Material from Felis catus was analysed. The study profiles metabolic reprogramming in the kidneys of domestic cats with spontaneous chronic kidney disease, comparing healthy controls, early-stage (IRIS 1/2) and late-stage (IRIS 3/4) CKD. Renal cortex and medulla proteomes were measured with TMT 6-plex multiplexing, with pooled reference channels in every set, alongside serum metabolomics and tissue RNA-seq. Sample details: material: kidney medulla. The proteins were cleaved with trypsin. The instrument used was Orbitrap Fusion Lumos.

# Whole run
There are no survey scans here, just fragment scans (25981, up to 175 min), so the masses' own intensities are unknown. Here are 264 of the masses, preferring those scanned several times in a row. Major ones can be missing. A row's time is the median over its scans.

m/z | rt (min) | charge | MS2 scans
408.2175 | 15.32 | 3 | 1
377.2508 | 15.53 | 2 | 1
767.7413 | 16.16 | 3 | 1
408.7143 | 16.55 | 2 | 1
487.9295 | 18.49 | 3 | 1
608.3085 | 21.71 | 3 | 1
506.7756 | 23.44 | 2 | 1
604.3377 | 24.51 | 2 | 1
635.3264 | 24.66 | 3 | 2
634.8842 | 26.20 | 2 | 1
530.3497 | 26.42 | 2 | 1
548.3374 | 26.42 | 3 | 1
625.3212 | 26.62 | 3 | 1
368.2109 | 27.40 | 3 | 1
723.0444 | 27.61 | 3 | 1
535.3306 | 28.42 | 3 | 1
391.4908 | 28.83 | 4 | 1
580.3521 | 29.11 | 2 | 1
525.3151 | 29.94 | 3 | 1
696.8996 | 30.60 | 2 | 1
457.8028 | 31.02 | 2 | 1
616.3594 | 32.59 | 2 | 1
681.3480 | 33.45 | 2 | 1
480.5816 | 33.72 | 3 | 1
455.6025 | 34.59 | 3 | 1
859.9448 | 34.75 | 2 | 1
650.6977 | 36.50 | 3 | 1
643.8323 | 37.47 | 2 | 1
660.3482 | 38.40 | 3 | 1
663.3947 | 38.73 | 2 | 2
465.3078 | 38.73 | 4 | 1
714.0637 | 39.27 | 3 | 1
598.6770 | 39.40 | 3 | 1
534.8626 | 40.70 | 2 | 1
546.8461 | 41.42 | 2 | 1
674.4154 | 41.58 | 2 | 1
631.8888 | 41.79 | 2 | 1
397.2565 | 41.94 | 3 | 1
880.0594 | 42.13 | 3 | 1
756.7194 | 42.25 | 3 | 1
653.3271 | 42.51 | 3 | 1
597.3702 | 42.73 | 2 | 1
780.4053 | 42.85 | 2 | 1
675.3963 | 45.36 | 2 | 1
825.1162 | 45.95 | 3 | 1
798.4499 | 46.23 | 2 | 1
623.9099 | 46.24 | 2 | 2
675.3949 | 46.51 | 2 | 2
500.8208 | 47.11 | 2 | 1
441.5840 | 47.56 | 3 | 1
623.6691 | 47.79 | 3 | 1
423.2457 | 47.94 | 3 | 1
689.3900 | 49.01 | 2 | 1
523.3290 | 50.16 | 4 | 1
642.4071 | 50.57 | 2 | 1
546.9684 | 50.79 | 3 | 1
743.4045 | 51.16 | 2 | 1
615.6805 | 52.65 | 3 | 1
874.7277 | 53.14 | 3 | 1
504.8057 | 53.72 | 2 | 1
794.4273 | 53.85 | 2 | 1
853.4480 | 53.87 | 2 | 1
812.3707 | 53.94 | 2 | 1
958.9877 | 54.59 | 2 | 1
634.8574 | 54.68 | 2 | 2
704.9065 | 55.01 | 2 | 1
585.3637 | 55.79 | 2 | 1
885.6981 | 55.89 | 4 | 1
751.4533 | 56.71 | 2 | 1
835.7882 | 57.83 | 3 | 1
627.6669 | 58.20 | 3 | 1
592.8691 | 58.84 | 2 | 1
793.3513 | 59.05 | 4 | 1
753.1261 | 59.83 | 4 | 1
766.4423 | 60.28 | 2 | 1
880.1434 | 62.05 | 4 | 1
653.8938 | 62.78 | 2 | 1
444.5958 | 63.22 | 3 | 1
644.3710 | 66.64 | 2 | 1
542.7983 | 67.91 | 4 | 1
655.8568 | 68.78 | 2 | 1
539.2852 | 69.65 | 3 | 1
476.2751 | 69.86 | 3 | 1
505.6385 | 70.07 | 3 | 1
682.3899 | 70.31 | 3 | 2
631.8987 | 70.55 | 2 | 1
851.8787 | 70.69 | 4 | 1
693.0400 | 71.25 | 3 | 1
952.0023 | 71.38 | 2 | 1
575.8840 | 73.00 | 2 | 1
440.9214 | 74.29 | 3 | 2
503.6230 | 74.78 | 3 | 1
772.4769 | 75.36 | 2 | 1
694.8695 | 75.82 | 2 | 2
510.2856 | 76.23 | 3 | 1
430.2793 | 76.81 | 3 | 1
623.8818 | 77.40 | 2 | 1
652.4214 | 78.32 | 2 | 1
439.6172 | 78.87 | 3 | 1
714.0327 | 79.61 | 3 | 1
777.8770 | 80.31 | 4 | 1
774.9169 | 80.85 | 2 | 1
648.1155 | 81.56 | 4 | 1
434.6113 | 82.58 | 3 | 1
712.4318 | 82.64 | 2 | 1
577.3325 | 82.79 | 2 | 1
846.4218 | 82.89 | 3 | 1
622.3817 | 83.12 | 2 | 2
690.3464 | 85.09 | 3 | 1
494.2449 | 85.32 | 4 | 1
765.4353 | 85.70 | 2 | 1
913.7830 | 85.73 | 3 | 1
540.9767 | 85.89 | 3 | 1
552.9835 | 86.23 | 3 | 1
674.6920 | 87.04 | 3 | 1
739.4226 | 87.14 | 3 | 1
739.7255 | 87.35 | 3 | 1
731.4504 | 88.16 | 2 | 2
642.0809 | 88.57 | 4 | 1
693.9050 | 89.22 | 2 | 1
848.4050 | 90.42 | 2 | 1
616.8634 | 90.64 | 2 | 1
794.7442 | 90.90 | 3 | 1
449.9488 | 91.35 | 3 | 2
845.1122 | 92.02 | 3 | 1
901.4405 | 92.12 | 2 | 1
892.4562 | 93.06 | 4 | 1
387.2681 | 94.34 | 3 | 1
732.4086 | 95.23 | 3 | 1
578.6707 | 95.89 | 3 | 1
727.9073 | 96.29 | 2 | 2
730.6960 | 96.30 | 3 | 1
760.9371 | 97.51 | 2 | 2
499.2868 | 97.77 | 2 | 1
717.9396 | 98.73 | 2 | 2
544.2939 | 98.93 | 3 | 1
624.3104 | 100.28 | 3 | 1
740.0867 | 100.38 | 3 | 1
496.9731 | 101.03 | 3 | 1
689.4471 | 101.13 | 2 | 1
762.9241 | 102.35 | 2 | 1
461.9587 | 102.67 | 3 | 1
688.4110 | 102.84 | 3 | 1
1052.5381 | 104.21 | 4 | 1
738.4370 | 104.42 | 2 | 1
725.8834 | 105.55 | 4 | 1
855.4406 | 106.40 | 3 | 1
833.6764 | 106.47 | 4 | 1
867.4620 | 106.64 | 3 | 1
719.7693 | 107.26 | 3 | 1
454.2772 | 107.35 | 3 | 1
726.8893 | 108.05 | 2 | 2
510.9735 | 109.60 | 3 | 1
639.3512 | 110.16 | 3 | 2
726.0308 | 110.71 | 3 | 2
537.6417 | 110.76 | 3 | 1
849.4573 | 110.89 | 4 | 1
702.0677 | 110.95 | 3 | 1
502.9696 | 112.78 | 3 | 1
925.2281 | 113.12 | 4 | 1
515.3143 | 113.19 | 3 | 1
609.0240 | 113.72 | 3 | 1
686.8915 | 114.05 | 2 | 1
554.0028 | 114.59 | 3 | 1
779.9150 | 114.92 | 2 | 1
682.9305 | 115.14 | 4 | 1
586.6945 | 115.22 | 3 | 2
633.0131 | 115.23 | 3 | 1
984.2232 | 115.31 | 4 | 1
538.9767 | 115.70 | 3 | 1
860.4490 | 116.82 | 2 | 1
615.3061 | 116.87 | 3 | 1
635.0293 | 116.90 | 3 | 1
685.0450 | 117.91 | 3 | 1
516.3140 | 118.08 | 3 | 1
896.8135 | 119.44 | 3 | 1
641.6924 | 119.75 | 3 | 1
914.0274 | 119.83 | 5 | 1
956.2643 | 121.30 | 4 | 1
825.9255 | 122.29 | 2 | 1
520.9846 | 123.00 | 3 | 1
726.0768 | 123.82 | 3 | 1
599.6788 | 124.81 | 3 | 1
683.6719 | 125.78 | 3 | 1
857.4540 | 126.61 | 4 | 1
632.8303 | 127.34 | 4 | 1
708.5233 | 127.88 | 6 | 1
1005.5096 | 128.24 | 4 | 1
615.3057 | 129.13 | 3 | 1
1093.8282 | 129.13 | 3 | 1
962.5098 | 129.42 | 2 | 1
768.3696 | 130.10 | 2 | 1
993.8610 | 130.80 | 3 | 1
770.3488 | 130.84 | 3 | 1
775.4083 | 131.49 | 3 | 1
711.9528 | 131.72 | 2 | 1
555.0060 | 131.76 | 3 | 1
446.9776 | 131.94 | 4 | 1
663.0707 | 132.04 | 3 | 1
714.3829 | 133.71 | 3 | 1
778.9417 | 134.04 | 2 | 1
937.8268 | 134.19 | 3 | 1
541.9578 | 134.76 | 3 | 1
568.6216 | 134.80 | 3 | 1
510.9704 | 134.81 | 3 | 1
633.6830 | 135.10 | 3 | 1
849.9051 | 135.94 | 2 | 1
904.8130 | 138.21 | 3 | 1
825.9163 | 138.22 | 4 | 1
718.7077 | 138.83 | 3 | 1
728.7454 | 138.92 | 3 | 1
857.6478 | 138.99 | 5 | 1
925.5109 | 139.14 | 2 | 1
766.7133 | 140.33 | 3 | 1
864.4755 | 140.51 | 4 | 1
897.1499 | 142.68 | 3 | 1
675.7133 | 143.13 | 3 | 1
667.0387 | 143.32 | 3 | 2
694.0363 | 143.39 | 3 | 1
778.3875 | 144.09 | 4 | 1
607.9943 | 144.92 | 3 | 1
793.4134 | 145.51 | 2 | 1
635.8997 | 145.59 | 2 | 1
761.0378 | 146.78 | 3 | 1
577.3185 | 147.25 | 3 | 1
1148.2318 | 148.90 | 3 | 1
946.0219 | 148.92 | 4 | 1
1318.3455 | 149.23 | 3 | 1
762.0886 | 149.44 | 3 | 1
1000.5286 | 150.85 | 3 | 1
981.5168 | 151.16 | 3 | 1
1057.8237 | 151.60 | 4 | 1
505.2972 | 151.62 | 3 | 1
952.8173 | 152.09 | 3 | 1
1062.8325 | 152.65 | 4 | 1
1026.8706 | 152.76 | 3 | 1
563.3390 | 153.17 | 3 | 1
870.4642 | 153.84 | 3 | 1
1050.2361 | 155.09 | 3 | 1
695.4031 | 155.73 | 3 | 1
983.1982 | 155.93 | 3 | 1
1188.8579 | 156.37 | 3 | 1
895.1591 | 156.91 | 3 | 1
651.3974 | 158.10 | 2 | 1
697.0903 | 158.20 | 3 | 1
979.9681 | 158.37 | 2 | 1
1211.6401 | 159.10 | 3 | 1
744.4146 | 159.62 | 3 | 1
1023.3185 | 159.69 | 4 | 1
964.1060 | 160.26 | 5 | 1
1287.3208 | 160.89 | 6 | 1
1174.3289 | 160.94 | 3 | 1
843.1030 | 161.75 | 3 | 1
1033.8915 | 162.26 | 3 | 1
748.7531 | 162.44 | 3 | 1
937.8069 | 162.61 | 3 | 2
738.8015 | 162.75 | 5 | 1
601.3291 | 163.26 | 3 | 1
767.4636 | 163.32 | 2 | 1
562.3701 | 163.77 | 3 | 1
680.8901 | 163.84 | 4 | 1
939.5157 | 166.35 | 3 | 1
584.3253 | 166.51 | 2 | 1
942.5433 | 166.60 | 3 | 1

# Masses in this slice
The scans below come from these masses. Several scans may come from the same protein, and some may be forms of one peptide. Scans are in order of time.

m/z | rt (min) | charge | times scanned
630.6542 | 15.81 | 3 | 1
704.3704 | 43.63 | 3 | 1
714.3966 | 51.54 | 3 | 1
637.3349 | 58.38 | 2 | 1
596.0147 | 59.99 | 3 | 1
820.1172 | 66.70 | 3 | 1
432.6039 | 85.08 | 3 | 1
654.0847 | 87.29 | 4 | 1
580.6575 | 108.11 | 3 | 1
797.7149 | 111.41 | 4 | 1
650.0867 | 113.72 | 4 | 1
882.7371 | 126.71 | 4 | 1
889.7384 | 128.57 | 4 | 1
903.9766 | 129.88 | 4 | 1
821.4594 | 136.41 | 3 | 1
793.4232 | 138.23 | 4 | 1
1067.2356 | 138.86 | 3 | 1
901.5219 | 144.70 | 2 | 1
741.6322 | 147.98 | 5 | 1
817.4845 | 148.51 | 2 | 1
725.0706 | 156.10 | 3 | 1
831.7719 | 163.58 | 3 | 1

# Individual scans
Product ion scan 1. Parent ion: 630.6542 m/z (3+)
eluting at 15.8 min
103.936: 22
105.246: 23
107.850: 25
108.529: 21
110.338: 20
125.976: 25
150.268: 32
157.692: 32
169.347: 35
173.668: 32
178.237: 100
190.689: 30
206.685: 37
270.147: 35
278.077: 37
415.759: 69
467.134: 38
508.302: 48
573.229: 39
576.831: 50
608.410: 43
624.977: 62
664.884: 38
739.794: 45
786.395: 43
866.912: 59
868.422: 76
Marked peaks: b3++ +[TMT6plex]-K[TMT6plex]NE = 415.759; b5++ +AN = 508.302; b6++ +H = 576.831; b9++ +C[Carbamidomethyl]VC[Carbamidomethyl] = 786.395; p-NH3+++ = 624.977
Top hit: [TMT6plex]-K[TMT6plex]NEANHC[Carbamidomethyl]VC[Carbamidomethyl]GSR, 0.90
From: Pregnancy zone protein-like (PZP, A0ABI7YCX2)

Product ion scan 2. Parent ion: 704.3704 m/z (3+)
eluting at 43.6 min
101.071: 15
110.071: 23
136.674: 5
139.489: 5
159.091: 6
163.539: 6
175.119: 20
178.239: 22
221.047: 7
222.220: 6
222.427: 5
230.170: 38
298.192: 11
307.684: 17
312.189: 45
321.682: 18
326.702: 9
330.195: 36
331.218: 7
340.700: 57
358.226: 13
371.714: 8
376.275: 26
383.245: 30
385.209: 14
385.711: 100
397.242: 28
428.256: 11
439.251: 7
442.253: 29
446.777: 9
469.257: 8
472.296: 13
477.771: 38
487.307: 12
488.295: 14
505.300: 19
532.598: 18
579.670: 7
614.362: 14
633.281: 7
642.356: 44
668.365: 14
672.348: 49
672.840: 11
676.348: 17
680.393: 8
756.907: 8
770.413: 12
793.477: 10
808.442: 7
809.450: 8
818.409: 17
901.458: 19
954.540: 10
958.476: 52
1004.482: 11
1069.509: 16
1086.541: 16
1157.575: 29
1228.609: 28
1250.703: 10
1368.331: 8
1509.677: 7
Marked peaks: y1 +R = 175.119; y5 = 676.348; y7 +PQ = 901.458; y8 +G = 958.476; y9 +Q = 1086.541; y10 +A = 1157.575; y11 +A = 1228.609; b1 +[TMT6plex]-Q = 358.226; b2 +F = 505.300; b3 +H = 642.356; b3++ = 321.682; b4 +Q = 770.413; b4++ = 385.711; b5++ +L = 442.253; b6 +A = 954.540; b6++ = 477.771; y9-NH3 = 1069.509; b6-NH3++ = 469.257; a3 = 614.362; imm Q = 101.071; imm H = 110.071; intact tag = 230.170
Top hit: [TMT6plex]-QFHQLAAQGPQEC[Carbamidomethyl]LVR, 0.99
From: C2 domain-containing protein (DYSF, A0ABI7XT33)

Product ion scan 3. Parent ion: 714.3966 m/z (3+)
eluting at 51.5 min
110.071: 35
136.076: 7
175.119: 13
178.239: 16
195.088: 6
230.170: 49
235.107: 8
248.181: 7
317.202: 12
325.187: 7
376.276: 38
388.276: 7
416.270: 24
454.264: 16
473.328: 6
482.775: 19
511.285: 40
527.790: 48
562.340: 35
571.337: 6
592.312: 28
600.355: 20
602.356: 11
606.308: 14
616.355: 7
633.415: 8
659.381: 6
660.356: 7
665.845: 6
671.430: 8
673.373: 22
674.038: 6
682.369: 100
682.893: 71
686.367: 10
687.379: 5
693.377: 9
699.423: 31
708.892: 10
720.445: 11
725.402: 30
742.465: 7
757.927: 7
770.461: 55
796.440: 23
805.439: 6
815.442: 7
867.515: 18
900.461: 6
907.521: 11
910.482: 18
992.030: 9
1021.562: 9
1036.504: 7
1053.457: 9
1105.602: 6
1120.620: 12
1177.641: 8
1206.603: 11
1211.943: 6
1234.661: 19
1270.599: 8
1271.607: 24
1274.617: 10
Marked peaks: y1 +K[TMT6plex] = 376.276; y3 +GE = 562.340; y4 +Y = 725.402; y5 +A = 796.440; y6 +N = 910.482; y8 +PL = 1120.620; y9 +G = 1177.641; y10 +G = 1234.661; y11++ +H = 686.367; b1 +[TMT6plex]-S = 317.202; b2 +V = 416.270; b4 +PS = 600.355; b5 +V = 699.423; b6 +A = 770.461; b7 +H = 907.521; b7++ = 454.264; b8++ +G = 482.775; b9 +G = 1021.562; b9++ = 511.285; b11++ +PL = 616.355; b12++ +N = 673.373; b13++ +A = 708.892; a2 = 388.276; a5 = 671.430; a6 = 742.465; int HG = 195.088; int AY = 235.107; int PLN = 325.187; imm H = 110.071; imm Y = 136.076; intact tag = 230.170
Top hit: [TMT6plex]-SVPSVAHGGPLNAYGEK[TMT6plex], 0.99
From: Pregnancy zone protein-like (PZP, A0ABI7YCX2)

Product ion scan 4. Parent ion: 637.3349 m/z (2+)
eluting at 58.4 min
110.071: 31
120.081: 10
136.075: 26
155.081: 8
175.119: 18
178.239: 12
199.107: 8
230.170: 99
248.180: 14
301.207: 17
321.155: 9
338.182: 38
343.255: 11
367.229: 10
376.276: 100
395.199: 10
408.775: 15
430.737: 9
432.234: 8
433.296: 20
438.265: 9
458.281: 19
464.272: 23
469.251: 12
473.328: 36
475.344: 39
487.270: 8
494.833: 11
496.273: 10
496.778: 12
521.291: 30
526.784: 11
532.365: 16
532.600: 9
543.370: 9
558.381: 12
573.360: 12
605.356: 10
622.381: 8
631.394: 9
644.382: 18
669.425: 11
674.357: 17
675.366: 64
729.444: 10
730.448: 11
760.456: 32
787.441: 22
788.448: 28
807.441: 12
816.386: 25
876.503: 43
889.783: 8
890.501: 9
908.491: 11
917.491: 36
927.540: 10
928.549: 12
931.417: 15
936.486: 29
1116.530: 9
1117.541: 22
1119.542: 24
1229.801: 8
Marked peaks: y1 +R = 175.119; y2 +Y = 338.182; y6 = 816.386; y7 +D = 931.417; b1 +[TMT6plex]-I = 343.255; b2 +D = 458.281; b4 +VS = 644.382; b5 +Y = 807.441; b6 +E = 936.486; y2-NH3 = 321.155; a6 = 908.491; imm Y = 136.075; intact tag = 230.170
Top hit: [TMT6plex]-IDVSYEYR, 0.99
From: Raftlin, lipid raft linker 1 (RFTN1, A0ABI7YLI6)
Probably co-isolated: [TMT6plex]-AYGPGIEPTGNM[Oxidation]VK[TMT6plex] (3+), giving y1 = 376.276; b2 = 464.272; y2 = 475.344; b3 = 521.291; y3 = 622.381; b5 = 675.366; b6 = 788.448; b7 = 917.491

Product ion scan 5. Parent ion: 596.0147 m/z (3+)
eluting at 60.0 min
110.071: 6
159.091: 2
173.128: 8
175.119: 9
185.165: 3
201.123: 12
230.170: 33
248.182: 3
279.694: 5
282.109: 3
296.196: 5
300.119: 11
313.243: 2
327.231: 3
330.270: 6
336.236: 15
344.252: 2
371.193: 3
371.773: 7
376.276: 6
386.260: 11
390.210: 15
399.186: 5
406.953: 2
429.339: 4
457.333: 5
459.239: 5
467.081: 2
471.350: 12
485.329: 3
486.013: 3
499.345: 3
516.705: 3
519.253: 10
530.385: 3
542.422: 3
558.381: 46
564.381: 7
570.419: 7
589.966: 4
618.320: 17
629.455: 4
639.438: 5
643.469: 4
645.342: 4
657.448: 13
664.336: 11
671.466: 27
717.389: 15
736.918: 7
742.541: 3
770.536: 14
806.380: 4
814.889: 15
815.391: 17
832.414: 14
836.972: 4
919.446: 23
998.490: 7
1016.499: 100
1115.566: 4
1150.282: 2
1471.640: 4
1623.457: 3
Marked peaks: y1 +R = 175.119; y4 +GSA = 390.210; y5 +E = 519.253; y6 +V = 618.320; y7 +V = 717.389; y8 +D = 832.414; y9 +S = 919.446; y10 +P = 1016.499; y11 +V = 1115.566; y12++ +K[TMT6plex] = 736.918; y14++ +SL = 836.972; b2 +LS = 201.123; b4 +LK[TMT6plex] = 671.466; b4++ = 336.236; b5 +V = 770.536; y8-NH3 = 815.391; y10-H2O = 998.490; b3-H2O = 296.196; b4-H2O++ = 327.231; a2 = 173.128; a4 = 643.469; a5 = 742.541; int PSD-H2O = 282.109; int PSD = 300.119; int VPSD = 399.186; int K[TMT6plex]V-CO = 429.339; int K[TMT6plex]V = 457.333; int LK[TMT6plex] = 471.350; int SLK[TMT6plex] = 558.381; int LK[TMT6plex]V = 570.419; int SLK[TMT6plex]V = 657.448; intact tag = 230.170
Top hit: LSLK[TMT6plex]VPSDVVEGSAR, 0.99
From: Pregnancy zone protein-like (PZP, A0ABI7YCX2)

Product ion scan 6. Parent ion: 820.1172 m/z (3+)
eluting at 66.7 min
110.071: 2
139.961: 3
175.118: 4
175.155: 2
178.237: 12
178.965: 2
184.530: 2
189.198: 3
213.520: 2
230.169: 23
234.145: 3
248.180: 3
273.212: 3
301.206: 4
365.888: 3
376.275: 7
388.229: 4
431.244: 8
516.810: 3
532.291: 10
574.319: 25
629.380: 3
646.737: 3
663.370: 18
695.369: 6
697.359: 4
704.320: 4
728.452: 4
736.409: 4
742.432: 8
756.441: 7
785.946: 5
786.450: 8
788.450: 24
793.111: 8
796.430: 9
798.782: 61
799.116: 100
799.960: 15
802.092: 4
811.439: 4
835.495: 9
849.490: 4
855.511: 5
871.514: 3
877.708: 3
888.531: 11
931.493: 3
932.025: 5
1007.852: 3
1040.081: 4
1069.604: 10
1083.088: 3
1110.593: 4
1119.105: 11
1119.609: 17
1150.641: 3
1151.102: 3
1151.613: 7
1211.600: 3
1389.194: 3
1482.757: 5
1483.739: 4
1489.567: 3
Marked peaks: y1 +R = 175.118; y3 +VN = 388.229; y10++ = 695.369; b2 +[TMT6plex]-SN = 431.244; b3 +T = 532.291; b5 +PI = 742.432; b6 +L = 855.511; b8 +VD = 1069.604; b11++ +GK[TMT6plex]D = 799.960; b12++ +V = 849.490; y6-CH4SO = 697.359; y7-CH4SO = 796.430; y10-CH4SO++ = 663.370; p-CH4SO+++ = 798.782; intact tag = 230.169; p-CH4SO+++ iso1 = 799.116
Top hit: [TMT6plex]-SNTPILVDGK[TMT6plex]DVM[Oxidation]PEVNR, 0.90
From: Glucose-6-phosphate isomerase (GPI, A0ABI7XMM7)

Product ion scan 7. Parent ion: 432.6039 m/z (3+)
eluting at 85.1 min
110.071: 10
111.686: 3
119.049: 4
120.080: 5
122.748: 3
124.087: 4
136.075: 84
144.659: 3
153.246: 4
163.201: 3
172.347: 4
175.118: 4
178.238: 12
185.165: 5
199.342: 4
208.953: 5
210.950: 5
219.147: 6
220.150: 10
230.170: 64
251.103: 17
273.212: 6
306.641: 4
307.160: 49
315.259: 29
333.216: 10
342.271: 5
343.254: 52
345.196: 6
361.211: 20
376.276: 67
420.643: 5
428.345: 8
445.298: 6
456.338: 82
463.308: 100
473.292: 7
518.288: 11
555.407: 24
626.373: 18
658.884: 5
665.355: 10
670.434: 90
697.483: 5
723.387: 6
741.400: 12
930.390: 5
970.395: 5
Marked peaks: y1 +K[TMT6plex] = 376.276; y2 +S = 463.308; y3 +Y = 626.373; y4 +D = 741.400; b1 +[TMT6plex]-I = 343.254; b2 +L = 456.338; b3 +V = 555.407; b4 +D = 670.434; y2-H2O = 445.298; y4-H2O = 723.387; a1 = 315.259; a2 = 428.345; int YS = 251.103; imm Y = 136.075; intact tag = 230.170
Top hit: [TMT6plex]-ILVDYSK[TMT6plex], 0.98
From: Glucose-6-phosphate isomerase (GPI, A0ABI7XMM7)

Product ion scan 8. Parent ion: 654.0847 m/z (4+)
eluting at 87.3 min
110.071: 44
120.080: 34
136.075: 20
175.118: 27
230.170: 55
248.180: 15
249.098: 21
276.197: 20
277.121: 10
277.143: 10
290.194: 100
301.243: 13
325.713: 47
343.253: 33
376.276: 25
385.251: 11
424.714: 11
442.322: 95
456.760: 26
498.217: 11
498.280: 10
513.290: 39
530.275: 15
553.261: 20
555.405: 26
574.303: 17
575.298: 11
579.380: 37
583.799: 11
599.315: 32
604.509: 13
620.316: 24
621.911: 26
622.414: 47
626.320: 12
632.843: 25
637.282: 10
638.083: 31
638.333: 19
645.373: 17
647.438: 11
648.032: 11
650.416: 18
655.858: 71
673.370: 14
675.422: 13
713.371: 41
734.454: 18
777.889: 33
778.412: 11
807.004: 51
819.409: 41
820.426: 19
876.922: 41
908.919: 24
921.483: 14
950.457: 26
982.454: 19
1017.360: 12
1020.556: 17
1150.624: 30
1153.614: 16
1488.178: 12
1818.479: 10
Marked peaks: y1 +R = 175.118; y3 +YC[Carbamidomethyl] = 498.217; y6++ +K[TMT6plex]AV = 513.290; y8++ +GD = 599.315; y9++ +L = 655.858; y10++ +D = 713.371; y11++ +E = 777.889; y13++ +DM[Oxidation] = 908.919; y14++ +F = 982.454; b1 +[TMT6plex]-I = 343.253; b2 +V = 442.322; b3 +H = 579.380; b3++ = 290.194; b4 +A = 650.416; b4++ = 325.713; b6++ +FD = 456.760; b7++ +M[Oxidation] = 530.275; y13-CH4SO++ = 876.922; y14-CH4SO++ = 950.457; p-CH4SO++++ = 638.083; imm H = 110.071; imm F = 120.080; imm Y = 136.075; intact tag = 230.170; p-CH4SO++++ iso1 = 638.333
Top hit: [TMT6plex]-IVHAFDM[Oxidation]EDLGDK[TMT6plex]AVYC[Carbamidomethyl]R, 0.99
From: CDGSH iron-sulfur domain-containing protein 2 (CISD1, A0ABI7Z8T9)

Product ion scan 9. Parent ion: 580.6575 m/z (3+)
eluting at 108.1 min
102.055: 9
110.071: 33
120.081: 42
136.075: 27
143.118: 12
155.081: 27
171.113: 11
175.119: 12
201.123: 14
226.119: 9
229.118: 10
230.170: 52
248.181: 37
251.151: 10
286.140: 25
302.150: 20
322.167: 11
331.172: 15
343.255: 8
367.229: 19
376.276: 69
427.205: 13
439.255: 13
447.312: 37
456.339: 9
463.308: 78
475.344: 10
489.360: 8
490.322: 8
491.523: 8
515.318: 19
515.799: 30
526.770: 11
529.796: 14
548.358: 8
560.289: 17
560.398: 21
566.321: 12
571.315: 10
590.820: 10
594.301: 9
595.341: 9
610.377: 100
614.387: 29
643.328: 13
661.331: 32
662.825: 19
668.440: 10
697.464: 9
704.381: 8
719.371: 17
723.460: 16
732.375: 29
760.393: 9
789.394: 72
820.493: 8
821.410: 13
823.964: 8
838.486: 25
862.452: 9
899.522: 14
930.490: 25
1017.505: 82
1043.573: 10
Marked peaks: y1 +K[TMT6plex] = 376.276; y2 +S = 463.308; y3 +F = 610.377; y4 +I = 723.460; y5 +D = 838.486; b3 +[TMT6plex]-ESN = 560.289; b4 +T = 661.331; b5 +A = 732.375; b6 +G = 789.394; b8 +ID = 1017.505; b4-H2O = 643.328; a5 = 704.381; int GI-CO = 143.118; int GI = 171.113; int ID-CO = 201.123; int ID = 229.118; int GID = 286.140; imm E = 102.055; imm F = 120.081; intact tag = 230.170
Top hit: [TMT6plex]-ESNTAGIDIFSK[TMT6plex], 0.99
From: Chloride intracellular channel protein (CLIC5, A0ABI7Z8C3)

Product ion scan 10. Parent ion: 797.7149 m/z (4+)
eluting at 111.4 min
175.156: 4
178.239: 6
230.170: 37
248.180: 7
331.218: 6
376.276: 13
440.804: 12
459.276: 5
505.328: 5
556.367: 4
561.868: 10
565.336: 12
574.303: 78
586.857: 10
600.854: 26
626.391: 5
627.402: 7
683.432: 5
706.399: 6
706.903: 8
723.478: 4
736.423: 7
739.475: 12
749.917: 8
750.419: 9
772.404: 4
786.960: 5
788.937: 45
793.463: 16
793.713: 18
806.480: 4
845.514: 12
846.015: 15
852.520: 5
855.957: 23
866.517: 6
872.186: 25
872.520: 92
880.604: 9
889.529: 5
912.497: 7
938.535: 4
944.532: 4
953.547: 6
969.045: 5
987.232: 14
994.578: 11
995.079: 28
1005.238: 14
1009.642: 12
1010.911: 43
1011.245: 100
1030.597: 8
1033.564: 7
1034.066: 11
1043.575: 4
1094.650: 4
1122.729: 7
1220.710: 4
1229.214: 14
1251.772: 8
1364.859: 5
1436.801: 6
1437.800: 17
Marked peaks: y1 +K[TMT6plex] = 376.276; y3 +FK[TMT6plex] = 880.604; y3++ = 440.804; y4 +E = 1009.642; y4++ = 505.328; y5 +I = 1122.729; y5++ = 561.868; y6 +E = 1251.772; y6++ = 626.391; y7 +L = 1364.859; y8++ +I = 739.475; y10++ +PD = 845.514; y13++ +PNS = 994.578; y17+++ = 872.186; b1 +[TMT6plex]-T = 331.218; b2 +Q = 459.276; b3 +D = 574.303; b5 +PT = 772.404; b6++ +K[TMT6plex] = 565.336; b7++ +A = 600.854; b9++ +PN = 706.399; b10++ +S = 749.917; b12++ +PD = 855.957; b13++ +I = 912.497; b14++ +L = 969.045; b15++ +E = 1033.564; p-NH3++++ = 793.463; int PTK[TMT6plex] = 556.367; int PTK[TMT6plex]A = 627.402; intact tag = 230.170; b9++ iso1 = 706.903; b10++ iso1 = 750.419; p-NH3++++ iso1 = 793.713; y10++ iso1 = 846.015; b15++ iso1 = 1034.066
Top hit: [TMT6plex]-TQDPTK[TMT6plex]APNSPDILEIEFK[TMT6plex]K[TMT6plex], 0.99
From: argininosuccinate synthase (ASS1, A0ABI7Y4R5)

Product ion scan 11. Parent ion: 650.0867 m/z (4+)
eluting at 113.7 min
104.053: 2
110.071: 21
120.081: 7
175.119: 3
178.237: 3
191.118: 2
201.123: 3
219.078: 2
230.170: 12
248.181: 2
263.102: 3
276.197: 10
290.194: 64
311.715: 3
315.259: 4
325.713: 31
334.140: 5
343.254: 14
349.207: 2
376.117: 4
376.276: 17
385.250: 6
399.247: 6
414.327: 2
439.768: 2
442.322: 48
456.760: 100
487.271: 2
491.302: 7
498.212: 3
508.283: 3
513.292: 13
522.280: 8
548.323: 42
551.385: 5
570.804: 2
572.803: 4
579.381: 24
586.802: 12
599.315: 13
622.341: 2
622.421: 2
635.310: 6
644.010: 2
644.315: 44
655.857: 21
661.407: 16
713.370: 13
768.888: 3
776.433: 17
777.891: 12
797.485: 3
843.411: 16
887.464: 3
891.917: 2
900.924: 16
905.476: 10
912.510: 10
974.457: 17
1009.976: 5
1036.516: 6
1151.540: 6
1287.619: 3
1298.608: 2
Relative to scan 8, this peptide measures about 15.99 Da lighter. The peaks in common include scan 8's b6++, y1, y3, y6++, y8++, y9++, y10++ and y11++. Shifted by that mass, divided by the ion's charge: scan 8's b7++ to 522.280, y13++ to 900.924, y14++ to 974.457.
Marked peaks: y1 +R = 175.119; y3 +YC[Carbamidomethyl] = 498.212; y6++ +K[TMT6plex]AV = 513.292; y7++ +D = 570.804; y8++ +G = 599.315; y9++ +L = 655.857; y10++ +D = 713.370; y11++ +E = 777.891; y12++ +M = 843.411; y13++ +D = 900.924; y14++ +F = 974.457; y15++ +A = 1009.976; b1 +[TMT6plex]-I = 343.254; b2 +V = 442.322; b3 +H = 579.381; b3++ = 290.194; b4++ +A = 325.713; b5 +F = 797.485; b5++ = 399.247; b6 +D = 912.510; b6++ = 456.760; b7++ +M = 522.280; b8++ +E = 586.802; b9 +D = 1287.619; b9++ = 644.315; b13+++ = 644.010; y11-H2O++ = 768.888; y13-H2O++ = 891.917; b9-H2O++ = 635.310; a1 = 315.259; a2 = 414.327; a3 = 551.385; int FD = 263.102; int AFD = 334.140; int DME = 376.117; imm M = 104.053; imm H = 110.071; imm F = 120.081; intact tag = 230.170
Top hit: [TMT6plex]-IVHAFDMEDLGDK[TMT6plex]AVYC[Carbamidomethyl]R, 0.99
From: CDGSH iron-sulfur domain-containing protein 2 (CISD1, A0ABI7Z8T9)

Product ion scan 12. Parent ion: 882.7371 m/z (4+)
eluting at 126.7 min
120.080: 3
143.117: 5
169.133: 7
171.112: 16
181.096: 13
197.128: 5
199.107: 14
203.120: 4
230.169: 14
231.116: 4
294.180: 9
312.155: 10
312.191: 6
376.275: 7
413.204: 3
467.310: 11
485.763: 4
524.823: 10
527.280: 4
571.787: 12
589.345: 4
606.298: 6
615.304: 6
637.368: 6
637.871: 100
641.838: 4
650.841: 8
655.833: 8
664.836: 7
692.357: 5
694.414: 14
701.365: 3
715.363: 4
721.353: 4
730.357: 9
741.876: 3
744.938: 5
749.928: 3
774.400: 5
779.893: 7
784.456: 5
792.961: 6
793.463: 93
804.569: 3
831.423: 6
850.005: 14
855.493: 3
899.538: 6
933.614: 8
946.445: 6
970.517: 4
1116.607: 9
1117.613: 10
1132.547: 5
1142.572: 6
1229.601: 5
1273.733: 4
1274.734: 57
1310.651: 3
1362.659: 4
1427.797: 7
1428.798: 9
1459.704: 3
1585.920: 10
Marked peaks: y1 +K[TMT6plex] = 376.275; y3 +AK[TMT6plex] = 804.569; y4 +E = 933.614; y4++ = 467.310; y5++ +D = 524.823; y6++ +E = 589.345; y7 +P = 1274.734; y7++ = 637.871; y8++ +I = 694.414; y9++ +T = 744.938; y10 +P = 1585.920; y10++ = 793.463; y11++ +L = 850.005; y12++ +V = 899.538; b2 +VA = 171.112; y10-H2O++ = 784.456; b12-H2O++ = 741.876; a2 = 143.117; int PV-CO = 169.133; int TP-H2O = 181.096; int PV = 197.128; int TP = 199.107; int VM-CO = 203.120; int VM = 231.116; int LPT-H2O = 294.180; int PVD = 312.155; int LPT = 312.191; int TPVD = 413.204; int DWK[TMT6plex]D = 774.400; int PVDWK[TMT6plex] = 855.493; int PVDWK[TMT6plex]D = 970.517; intact tag = 230.169
Top hit: VATPVDWK[TMT6plex]DGDSVMVLPTIPEDEAK[TMT6plex]K[TMT6plex], 0.90
From: Peroxiredoxin-6 (PRDX6, A0ABI7WDJ7)

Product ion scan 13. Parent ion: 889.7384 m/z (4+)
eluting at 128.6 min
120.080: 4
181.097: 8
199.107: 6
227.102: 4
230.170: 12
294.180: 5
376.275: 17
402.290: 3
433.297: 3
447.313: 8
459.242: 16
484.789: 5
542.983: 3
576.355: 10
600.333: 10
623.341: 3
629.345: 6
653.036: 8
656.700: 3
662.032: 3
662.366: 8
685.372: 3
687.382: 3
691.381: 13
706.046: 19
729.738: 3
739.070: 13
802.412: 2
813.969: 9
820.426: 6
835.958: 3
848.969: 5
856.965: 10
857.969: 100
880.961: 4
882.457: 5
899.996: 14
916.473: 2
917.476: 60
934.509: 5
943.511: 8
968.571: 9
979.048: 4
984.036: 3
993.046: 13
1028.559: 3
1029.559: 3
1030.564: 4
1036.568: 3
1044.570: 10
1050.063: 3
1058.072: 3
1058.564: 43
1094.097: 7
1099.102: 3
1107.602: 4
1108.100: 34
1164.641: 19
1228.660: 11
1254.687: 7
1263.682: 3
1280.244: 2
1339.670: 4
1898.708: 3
Marked peaks: y1 +K[TMT6plex] = 376.275; y2 +A = 447.313; y3 +E = 576.355; y4 +D = 691.381; y5 +E = 820.426; y6 +P = 917.476; y6++ = 459.242; y7 +I = 1030.564; y9 +PT = 1228.660; y13++ = 835.958; b7 = 968.571; b7++ = 484.789; b10++ +WK[TMT6plex]D = 813.969; b10+++ = 542.983; b12++ +GD = 899.996; b12+++ = 600.333; b13++ +S = 943.511; b13+++ = 629.345; b14++ +V = 993.046; b14+++ = 662.366; b15++ +M = 1058.564; b15+++ = 706.046; b16++ +V = 1108.100; b16+++ = 739.070; b17++ +L = 1164.641; b19++ +PT = 1263.682; y5-H2O = 802.412; b13-H2O++ = 934.509; b14-H2O++ = 984.036; b16-H2O++ = 1099.102; b19-H2O++ = 1254.687; int TP-H2O = 181.097; int TP = 199.107; int PE = 227.102; intact tag = 230.170
Top hit: [TMT6plex]-RVATPVDWK[TMT6plex]DGDSVMVLPTIPEDEAK[TMT6plex], 0.99
From: Peroxiredoxin-6 (PRDX6, A0ABI7WDJ7)

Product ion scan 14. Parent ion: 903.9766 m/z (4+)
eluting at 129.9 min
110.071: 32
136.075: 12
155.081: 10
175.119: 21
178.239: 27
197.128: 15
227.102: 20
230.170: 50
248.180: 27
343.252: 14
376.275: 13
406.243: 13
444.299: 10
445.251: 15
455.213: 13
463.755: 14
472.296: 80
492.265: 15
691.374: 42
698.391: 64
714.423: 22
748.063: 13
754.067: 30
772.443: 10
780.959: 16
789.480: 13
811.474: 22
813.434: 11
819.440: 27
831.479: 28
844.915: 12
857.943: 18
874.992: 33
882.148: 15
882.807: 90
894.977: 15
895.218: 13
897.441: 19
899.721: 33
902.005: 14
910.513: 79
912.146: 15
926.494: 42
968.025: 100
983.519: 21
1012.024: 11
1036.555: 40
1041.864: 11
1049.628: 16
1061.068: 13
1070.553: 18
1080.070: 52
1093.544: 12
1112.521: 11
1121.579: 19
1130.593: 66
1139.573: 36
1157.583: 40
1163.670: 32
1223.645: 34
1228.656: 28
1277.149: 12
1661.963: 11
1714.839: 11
Marked peaks: y1 +R = 175.119; y4 +K[TMT6plex]QE = 789.480; y6 +FI = 1049.628; y7 +N = 1163.670; y11++ = 780.959; y12 +T = 1661.963; y12++ = 831.479; y13++ +S = 874.992; y14++ +A = 910.513; y15++ +D = 968.025; y16++ +H = 1036.555; y16+++ = 691.374; y17++ +S = 1080.070; y18++ +T = 1130.593; y18+++ = 754.067; y20++ +PV = 1228.656; y20+++ = 819.440; b1 +[TMT6plex]-I = 343.252; b2 +E = 472.296; b4 +PE = 698.391; b5 +L = 811.474; b6 +D = 926.494; b7 +G = 983.519; b8 +S = 1070.553; b9 +S = 1157.583; b15++ = 897.441; b20++ = 1112.521; y4-NH3 = 772.443; y14-NH3++ = 902.005; b9-H2O = 1139.573; a2 = 444.299; p-NH3++++ = 899.721; int PV = 197.128; int EP = 227.102; int PELD = 455.213; imm H = 110.071; intact tag = 230.170
Top hit: [TMT6plex]-IEPELDGSSPVTSHDASTNGLINFIK[TMT6plex]QER, 0.99
From: Glucose-6-phosphate isomerase (GPI, A0ABI7XMM7)

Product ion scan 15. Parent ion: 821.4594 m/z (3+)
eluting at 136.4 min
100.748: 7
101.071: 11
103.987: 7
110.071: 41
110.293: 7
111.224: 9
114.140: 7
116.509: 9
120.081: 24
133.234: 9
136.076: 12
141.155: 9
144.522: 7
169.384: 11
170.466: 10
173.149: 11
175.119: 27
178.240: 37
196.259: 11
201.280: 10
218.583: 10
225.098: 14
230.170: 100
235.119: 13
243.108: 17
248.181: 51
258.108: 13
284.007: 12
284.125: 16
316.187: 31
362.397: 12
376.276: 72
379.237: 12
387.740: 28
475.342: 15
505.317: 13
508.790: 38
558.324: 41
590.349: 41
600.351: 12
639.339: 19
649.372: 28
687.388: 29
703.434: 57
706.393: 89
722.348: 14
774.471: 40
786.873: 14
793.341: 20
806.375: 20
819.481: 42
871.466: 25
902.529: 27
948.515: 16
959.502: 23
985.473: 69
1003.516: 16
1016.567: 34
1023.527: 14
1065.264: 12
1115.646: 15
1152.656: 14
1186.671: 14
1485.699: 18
Marked peaks: y1 +K[TMT6plex] = 376.276; y2 +E = 505.317; y4 +GS = 649.372; y5 +G = 706.393; y6 +L = 819.481; y7 +E = 948.515; b3 +[TMT6plex]-NVF = 590.349; b4 +I = 703.434; b5 +A = 774.471; b6 +Q = 902.529; b7 +N = 1016.567; b8 +V = 1115.646; b9 +A = 1186.671; y4-H2O++ = 316.187; y15-H2O++ = 871.466; imm Q = 101.071; imm F = 120.081; intact tag = 230.170
Top hit: [TMT6plex]-NVFIAQNVASLQELGGSEK[TMT6plex], 0.99
From: UBR-type domain-containing protein (UBR4, A0ABI7ZK53)

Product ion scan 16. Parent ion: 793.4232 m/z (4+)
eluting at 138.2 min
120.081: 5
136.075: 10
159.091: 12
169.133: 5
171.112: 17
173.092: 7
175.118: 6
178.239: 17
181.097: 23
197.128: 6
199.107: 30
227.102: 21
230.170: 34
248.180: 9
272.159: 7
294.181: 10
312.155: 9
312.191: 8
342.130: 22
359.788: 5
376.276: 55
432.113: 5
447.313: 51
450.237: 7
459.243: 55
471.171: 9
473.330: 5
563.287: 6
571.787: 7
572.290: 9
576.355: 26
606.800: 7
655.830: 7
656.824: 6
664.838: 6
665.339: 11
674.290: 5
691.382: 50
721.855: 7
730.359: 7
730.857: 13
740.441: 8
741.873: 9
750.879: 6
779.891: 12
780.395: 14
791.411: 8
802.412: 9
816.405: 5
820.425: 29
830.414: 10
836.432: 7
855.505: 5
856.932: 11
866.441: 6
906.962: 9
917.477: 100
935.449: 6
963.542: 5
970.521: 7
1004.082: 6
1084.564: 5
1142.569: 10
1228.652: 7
Relative to scan 12, this peptide measures about 357.26 Da lighter. The peaks in common include that scan's b2 and y1. Shifted by that mass, divided by the ion's charge: scan 12's y3 to 447.313 (y2 here), y4 to 576.355 (y3 here), y7 to 917.477 (y6 here), y7++ to 459.243 (y6++ here), y10 to 1228.652 (y9 here).
Marked peaks: y1 +K[TMT6plex] = 376.276; y2 +A = 447.313; y3 +E = 576.355; y4 +D = 691.382; y5 +E = 820.425; y6 +P = 917.477; y6++ = 459.243; y9 +PTI = 1228.652; b2 +VA = 171.112; b3 +T = 272.159; b12++ = 750.879; y5-H2O = 802.412; y6-H2O++ = 450.237; b12-H2O++ = 741.873; b13-H2O++ = 791.411; b14-H2O++ = 856.932; b15-NH3++ = 906.962; int PV-CO = 169.133; int AT = 173.092; int TP-H2O = 181.097; int PV = 197.128; int TP = 199.107; int PE = 227.102; int LPT-H2O = 294.181; int PVD = 312.155; int LPT = 312.191; int PED = 342.130; int PEDE = 471.171; int PVDWK[TMT6plex]D = 970.521; imm W = 159.091; intact tag = 230.170
Top hit: VATPVDWK[TMT6plex]DGDSVMVLPTIPEDEAK[TMT6plex], 0.90
From: Peroxiredoxin-6 (PRDX6, A0ABI7WDJ7)

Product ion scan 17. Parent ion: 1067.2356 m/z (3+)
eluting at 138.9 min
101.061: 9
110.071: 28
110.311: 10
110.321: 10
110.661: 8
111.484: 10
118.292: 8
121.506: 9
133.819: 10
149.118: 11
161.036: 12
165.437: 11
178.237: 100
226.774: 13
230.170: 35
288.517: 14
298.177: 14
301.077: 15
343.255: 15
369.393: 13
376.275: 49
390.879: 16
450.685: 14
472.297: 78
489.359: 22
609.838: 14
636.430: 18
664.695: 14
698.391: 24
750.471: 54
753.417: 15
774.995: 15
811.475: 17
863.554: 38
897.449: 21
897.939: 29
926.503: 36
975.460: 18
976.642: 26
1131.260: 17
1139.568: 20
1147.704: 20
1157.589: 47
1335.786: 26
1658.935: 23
Compared with scan 14, the neutral mass is about 413.19 Da lighter. Recurring here: scan 14's b1, b2, b4, b5, b6, b9 and b15++. Moved by the same mass: that scan's y6 to 636.430 (y3 here), y7 to 750.471 (y4 here).
Marked peaks: y1 +K[TMT6plex] = 376.275; y2 +I = 489.359; y3 +F = 636.430; y4 +N = 750.471; y5 +I = 863.554; y6 +L = 976.642; y8 +NG = 1147.704; y10 +ST = 1335.786; b1 +[TMT6plex]-I = 343.255; b2 +E = 472.297; b4 +PE = 698.391; b5 +L = 811.475; b6 +D = 926.503; b9 +GSS = 1157.589; b15++ = 897.449; b9-H2O = 1139.568; int PVT = 298.177; imm H = 110.071; intact tag = 230.170
Top hit: [TMT6plex]-IEPELDGSSPVTSHDASTNGLINFIK[TMT6plex], 0.99
From: Glucose-6-phosphate isomerase (GPI, A0ABI7XMM7)

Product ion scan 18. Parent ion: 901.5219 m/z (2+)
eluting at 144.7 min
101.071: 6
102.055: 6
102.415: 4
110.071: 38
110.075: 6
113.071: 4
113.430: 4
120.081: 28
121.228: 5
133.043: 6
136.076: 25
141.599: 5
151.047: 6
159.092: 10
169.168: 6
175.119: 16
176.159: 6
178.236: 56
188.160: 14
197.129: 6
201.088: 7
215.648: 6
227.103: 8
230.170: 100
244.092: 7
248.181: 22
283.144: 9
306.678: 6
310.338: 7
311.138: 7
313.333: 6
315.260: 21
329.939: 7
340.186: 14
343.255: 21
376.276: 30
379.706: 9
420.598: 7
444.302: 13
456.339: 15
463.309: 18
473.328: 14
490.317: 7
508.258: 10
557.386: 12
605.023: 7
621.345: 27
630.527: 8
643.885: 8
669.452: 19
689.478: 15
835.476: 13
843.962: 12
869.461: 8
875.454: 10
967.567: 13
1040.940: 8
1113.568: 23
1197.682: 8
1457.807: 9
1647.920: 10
Marked peaks: y1 +K[TMT6plex] = 376.276; y2 +S = 463.309; y4 +LL = 689.478; y6 +YD = 967.567; b1 +[TMT6plex]-I = 343.255; b2 +T = 444.302; b3 +L = 557.386; b5 +YD = 835.476; b7 +YD = 1113.568; a1 = 315.260; imm Y = 136.076; intact tag = 230.170
Top hit: [TMT6plex]-ITLYDYDLLSK[TMT6plex], 0.99
From: C2 domain-containing protein (DYSF, A0ABI7XT33)

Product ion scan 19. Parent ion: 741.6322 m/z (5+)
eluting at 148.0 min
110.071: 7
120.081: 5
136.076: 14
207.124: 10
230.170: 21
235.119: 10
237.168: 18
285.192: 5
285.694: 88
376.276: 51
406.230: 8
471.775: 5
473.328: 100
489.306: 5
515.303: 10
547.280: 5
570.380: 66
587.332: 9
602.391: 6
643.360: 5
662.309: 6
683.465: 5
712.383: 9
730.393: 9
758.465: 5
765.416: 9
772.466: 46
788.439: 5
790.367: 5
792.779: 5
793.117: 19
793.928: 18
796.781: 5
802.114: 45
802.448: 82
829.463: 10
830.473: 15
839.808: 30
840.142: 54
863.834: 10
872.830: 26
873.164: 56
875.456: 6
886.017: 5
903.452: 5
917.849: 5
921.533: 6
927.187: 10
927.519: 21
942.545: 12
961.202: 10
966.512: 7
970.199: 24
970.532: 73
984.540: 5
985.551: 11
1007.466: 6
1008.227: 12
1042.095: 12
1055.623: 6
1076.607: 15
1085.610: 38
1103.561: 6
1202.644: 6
Marked peaks: y1 +K[TMT6plex] = 376.276; y2 +P = 473.328; y2++ = 237.168; y3 +P = 570.380; y3++ = 285.694; y4 +L = 683.465; y20+++ = 921.533; b3 +[TMT6plex]-AVD = 515.303; b4 +Q = 643.360; b5 +S = 730.393; b6 +V = 829.463; b7 +L = 942.545; b8 +L = 1055.623; b10++ +MK[TMT6plex] = 772.466; b14++ = 985.551; b15++ +L = 1042.095; b16++ +S = 1085.610; b18+++ +PH = 802.114; b19+++ +L = 839.808; b20+++ +V = 872.830; b21+++ +Y = 927.187; b22+++ +E = 970.199; b5-H2O = 712.383; b16-H2O++ = 1076.607; int PH-CO = 207.124; int PH = 235.119; int MK[TMT6plex] = 489.306; int LMK[TMT6plex] = 602.391; imm H = 110.071; imm Y = 136.076; intact tag = 230.170; b18+++ iso1 = 802.448; b19+++ iso1 = 840.142; b20+++ iso1 = 873.164; b21+++ iso1 = 927.519; b22+++ iso1 = 970.532
Top hit: [TMT6plex]-AVDQSVLLMK[TMT6plex]PEAELSPHLVYELLPPK[TMT6plex], 0.99
From: Pregnancy zone protein-like (PZP, A0ABI7YCX2)

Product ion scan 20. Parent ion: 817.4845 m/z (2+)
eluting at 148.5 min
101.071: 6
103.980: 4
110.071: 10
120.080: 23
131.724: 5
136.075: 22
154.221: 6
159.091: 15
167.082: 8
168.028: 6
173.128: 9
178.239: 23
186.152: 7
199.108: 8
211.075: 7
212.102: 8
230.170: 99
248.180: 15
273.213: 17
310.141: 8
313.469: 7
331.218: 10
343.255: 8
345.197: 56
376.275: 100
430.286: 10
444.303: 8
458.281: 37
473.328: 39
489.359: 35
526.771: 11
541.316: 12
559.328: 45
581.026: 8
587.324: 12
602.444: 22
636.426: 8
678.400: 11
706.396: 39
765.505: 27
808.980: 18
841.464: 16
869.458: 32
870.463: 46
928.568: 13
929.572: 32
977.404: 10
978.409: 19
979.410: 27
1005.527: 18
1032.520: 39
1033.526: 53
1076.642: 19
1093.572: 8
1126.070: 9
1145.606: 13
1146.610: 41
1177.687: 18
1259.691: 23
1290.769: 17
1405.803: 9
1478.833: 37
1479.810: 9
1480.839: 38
Marked peaks: y1 +K[TMT6plex] = 376.275; y2 +I = 489.359; y3 +L = 602.444; y4 +Y = 765.505; y5 +Y = 928.568; b1 +[TMT6plex]-D = 345.197; b2 +L = 458.281; b3 +T = 559.328; b4 +F = 706.396; b5 +Y = 869.458; b6 +Y = 1032.520; b7 +L = 1145.606; b3-H2O = 541.316; a2 = 430.286; a4 = 678.400; a5 = 841.464; imm F = 120.080; imm Y = 136.075; intact tag = 230.170
Top hit: [TMT6plex]-DLTFYYLIK[TMT6plex], 0.99
From: Pregnancy zone protein-like (PZP, A0ABI7YCX2)

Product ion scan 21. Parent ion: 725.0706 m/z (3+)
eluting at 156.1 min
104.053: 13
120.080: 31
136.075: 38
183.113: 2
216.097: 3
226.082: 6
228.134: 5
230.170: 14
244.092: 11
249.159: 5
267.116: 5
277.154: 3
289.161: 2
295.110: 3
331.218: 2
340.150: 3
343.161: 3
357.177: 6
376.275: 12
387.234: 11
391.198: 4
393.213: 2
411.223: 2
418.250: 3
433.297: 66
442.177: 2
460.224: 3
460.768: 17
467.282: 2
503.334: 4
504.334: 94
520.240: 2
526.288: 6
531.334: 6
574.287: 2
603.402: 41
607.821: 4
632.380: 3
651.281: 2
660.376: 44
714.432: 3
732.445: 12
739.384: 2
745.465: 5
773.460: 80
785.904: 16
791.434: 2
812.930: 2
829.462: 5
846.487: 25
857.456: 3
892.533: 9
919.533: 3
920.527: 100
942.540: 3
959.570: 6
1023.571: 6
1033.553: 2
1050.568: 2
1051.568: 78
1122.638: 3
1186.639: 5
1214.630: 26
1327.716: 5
Marked peaks: y1 +K[TMT6plex] = 376.275; y2 +G = 433.297; y3 +A = 504.334; y4 +V = 603.402; y5 +E = 732.445; y6 +N = 846.487; y7 +L = 959.570; y8 +Y = 1122.638; b1 +[TMT6plex]-T = 331.218; b2 +S = 418.250; b3 +L = 531.334; b4 +E = 660.376; b5 +L = 773.460; b6 +F = 920.527; b7 +M = 1051.568; b8 +Y = 1214.630; b9 +L = 1327.716; y5-H2O = 714.432; y6-NH3 = 829.462; y7-NH3 = 942.540; y12-H2O++ = 812.930; b7-H2O = 1033.553; a3 = 503.334; a4 = 632.380; a5 = 745.465; a6 = 892.533; a7 = 1023.571; a8 = 1186.639; int NE-CO = 216.097; int NE-H2O = 226.082; int LN = 228.134; int NE = 244.092; int YL-CO = 249.159; int MY-CO = 267.116; int YL = 277.154; int MY = 295.110; int NEV = 343.161; int LNE = 357.177; int YLN = 391.198; int FMY = 442.177; int YLNE = 520.240; imm M = 104.053; imm F = 120.080; imm Y = 136.075; intact tag = 230.170
Top hit: [TMT6plex]-TSLELFMYLNEVAGK[TMT6plex], 0.99
From: argininosuccinate synthase (ASS1, A0ABI7Y4R5)

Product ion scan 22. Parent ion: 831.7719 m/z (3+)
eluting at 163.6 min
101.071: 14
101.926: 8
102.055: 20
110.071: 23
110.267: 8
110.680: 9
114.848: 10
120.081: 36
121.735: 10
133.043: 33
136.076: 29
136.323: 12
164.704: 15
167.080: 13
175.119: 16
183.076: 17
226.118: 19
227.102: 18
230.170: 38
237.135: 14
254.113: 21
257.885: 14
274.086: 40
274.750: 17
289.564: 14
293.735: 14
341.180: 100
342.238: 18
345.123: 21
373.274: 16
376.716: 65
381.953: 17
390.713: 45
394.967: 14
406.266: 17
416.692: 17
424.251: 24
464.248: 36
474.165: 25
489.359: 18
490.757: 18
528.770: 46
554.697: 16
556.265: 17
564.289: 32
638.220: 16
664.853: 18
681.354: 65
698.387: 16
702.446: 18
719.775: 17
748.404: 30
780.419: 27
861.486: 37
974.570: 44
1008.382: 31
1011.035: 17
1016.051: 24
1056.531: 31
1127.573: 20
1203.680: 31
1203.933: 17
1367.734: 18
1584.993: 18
Marked peaks: y1 +R = 175.119; y6 = 748.404; y7 +L = 861.486; y8 +L = 974.570; y10 +TQ = 1203.680; b2 +[TMT6plex]-GH = 424.251; b5 +AAD = 681.354; b5++ = 341.180; b6 +V = 780.419; b6++ = 390.713; b7++ +F = 464.248; b8 +E = 1056.531; b8++ = 528.770; b9 +A = 1127.573; b9++ = 564.289; imm Q = 101.071; imm E = 102.055; imm H = 110.071; imm F = 120.081; imm Y = 136.076; intact tag = 230.170
Top hit: [TMT6plex]-GHAADVFEAYTQLLTEMVLR, 0.99
From: UBR-type domain-containing protein (UBR4, A0ABI7ZK53)

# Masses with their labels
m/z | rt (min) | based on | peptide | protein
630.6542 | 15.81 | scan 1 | [TMT6plex]-K[TMT6plex]NEANHC[Carbamidomethyl]VC[Carbamidomethyl]GSR | PZP
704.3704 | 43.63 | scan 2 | [TMT6plex]-QFHQLAAQGPQEC[Carbamidomethyl]LVR | DYSF
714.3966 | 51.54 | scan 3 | [TMT6plex]-SVPSVAHGGPLNAYGEK[TMT6plex] | PZP
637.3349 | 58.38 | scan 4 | [TMT6plex]-IDVSYEYR | RFTN1
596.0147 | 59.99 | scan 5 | LSLK[TMT6plex]VPSDVVEGSAR | PZP
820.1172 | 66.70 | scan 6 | [TMT6plex]-SNTPILVDGK[TMT6plex]DVM[Oxidation]PEVNR | GPI
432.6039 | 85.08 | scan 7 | [TMT6plex]-ILVDYSK[TMT6plex] | GPI
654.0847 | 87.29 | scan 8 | [TMT6plex]-IVHAFDM[Oxidation]EDLGDK[TMT6plex]AVYC[Carbamidomethyl]R | CISD1
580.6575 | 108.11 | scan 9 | [TMT6plex]-ESNTAGIDIFSK[TMT6plex] | CLIC5
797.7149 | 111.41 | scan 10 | [TMT6plex]-TQDPTK[TMT6plex]APNSPDILEIEFK[TMT6plex]K[TMT6plex] | ASS1
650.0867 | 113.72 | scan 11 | [TMT6plex]-IVHAFDMEDLGDK[TMT6plex]AVYC[Carbamidomethyl]R | CISD1
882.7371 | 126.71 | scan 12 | VATPVDWK[TMT6plex]DGDSVMVLPTIPEDEAK[TMT6plex]K[TMT6plex] | PRDX6
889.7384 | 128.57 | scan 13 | [TMT6plex]-RVATPVDWK[TMT6plex]DGDSVMVLPTIPEDEAK[TMT6plex] | PRDX6
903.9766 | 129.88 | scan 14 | [TMT6plex]-IEPELDGSSPVTSHDASTNGLINFIK[TMT6plex]QER | GPI
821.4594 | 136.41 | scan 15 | [TMT6plex]-NVFIAQNVASLQELGGSEK[TMT6plex] | UBR4
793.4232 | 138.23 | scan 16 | VATPVDWK[TMT6plex]DGDSVMVLPTIPEDEAK[TMT6plex] | PRDX6
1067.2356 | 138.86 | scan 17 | [TMT6plex]-IEPELDGSSPVTSHDASTNGLINFIK[TMT6plex] | GPI
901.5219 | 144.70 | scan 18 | [TMT6plex]-ITLYDYDLLSK[TMT6plex] | DYSF
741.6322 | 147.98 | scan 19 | [TMT6plex]-AVDQSVLLMK[TMT6plex]PEAELSPHLVYELLPPK[TMT6plex] | PZP
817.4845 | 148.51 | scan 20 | [TMT6plex]-DLTFYYLIK[TMT6plex] | PZP
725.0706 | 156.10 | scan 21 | [TMT6plex]-TSLELFMYLNEVAGK[TMT6plex] | ASS1
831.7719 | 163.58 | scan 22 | [TMT6plex]-GHAADVFEAYTQLLTEMVLR | UBR4

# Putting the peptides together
- Scans 1, 3, 5, 19 and 20: 5 peptides of Pregnancy zone protein-like (PZP, A0ABI7YCX2). These scans cover residues 490-498, 597-640, 848-859 and 938-952 of its 1485 residues.
- Scans 2 and 18: 2 peptides of C2 domain-containing protein (DYSF, A0ABI7XT33). These scans cover residues 1607-1622 and 1686-1696 of its 2121 residues.
- Scans 6, 7, 14 and 17: 4 peptides of Glucose-6-phosphate isomerase (GPI, A0ABI7XMM7). These scans cover residues 131-137, 187-204 and 605-633 of its 638 residues.
- Scans 10 and 21: 2 peptides of argininosuccinate synthase (ASS1, A0ABI7Y4R5). These scans cover residues 261-280 and 297-311 of its 463 residues.
- Scans 12, 13 and 16: 3 peptides of Peroxiredoxin-6 (PRDX6, A0ABI7WDJ7). These scans cover residues 174-200 of its 224 residues.
- Scans 15 and 22: 2 peptides of UBR-type domain-containing protein (UBR4, A0ABI7ZK53). These scans cover residues 337-355 and 3256-3275 of its 5292 residues.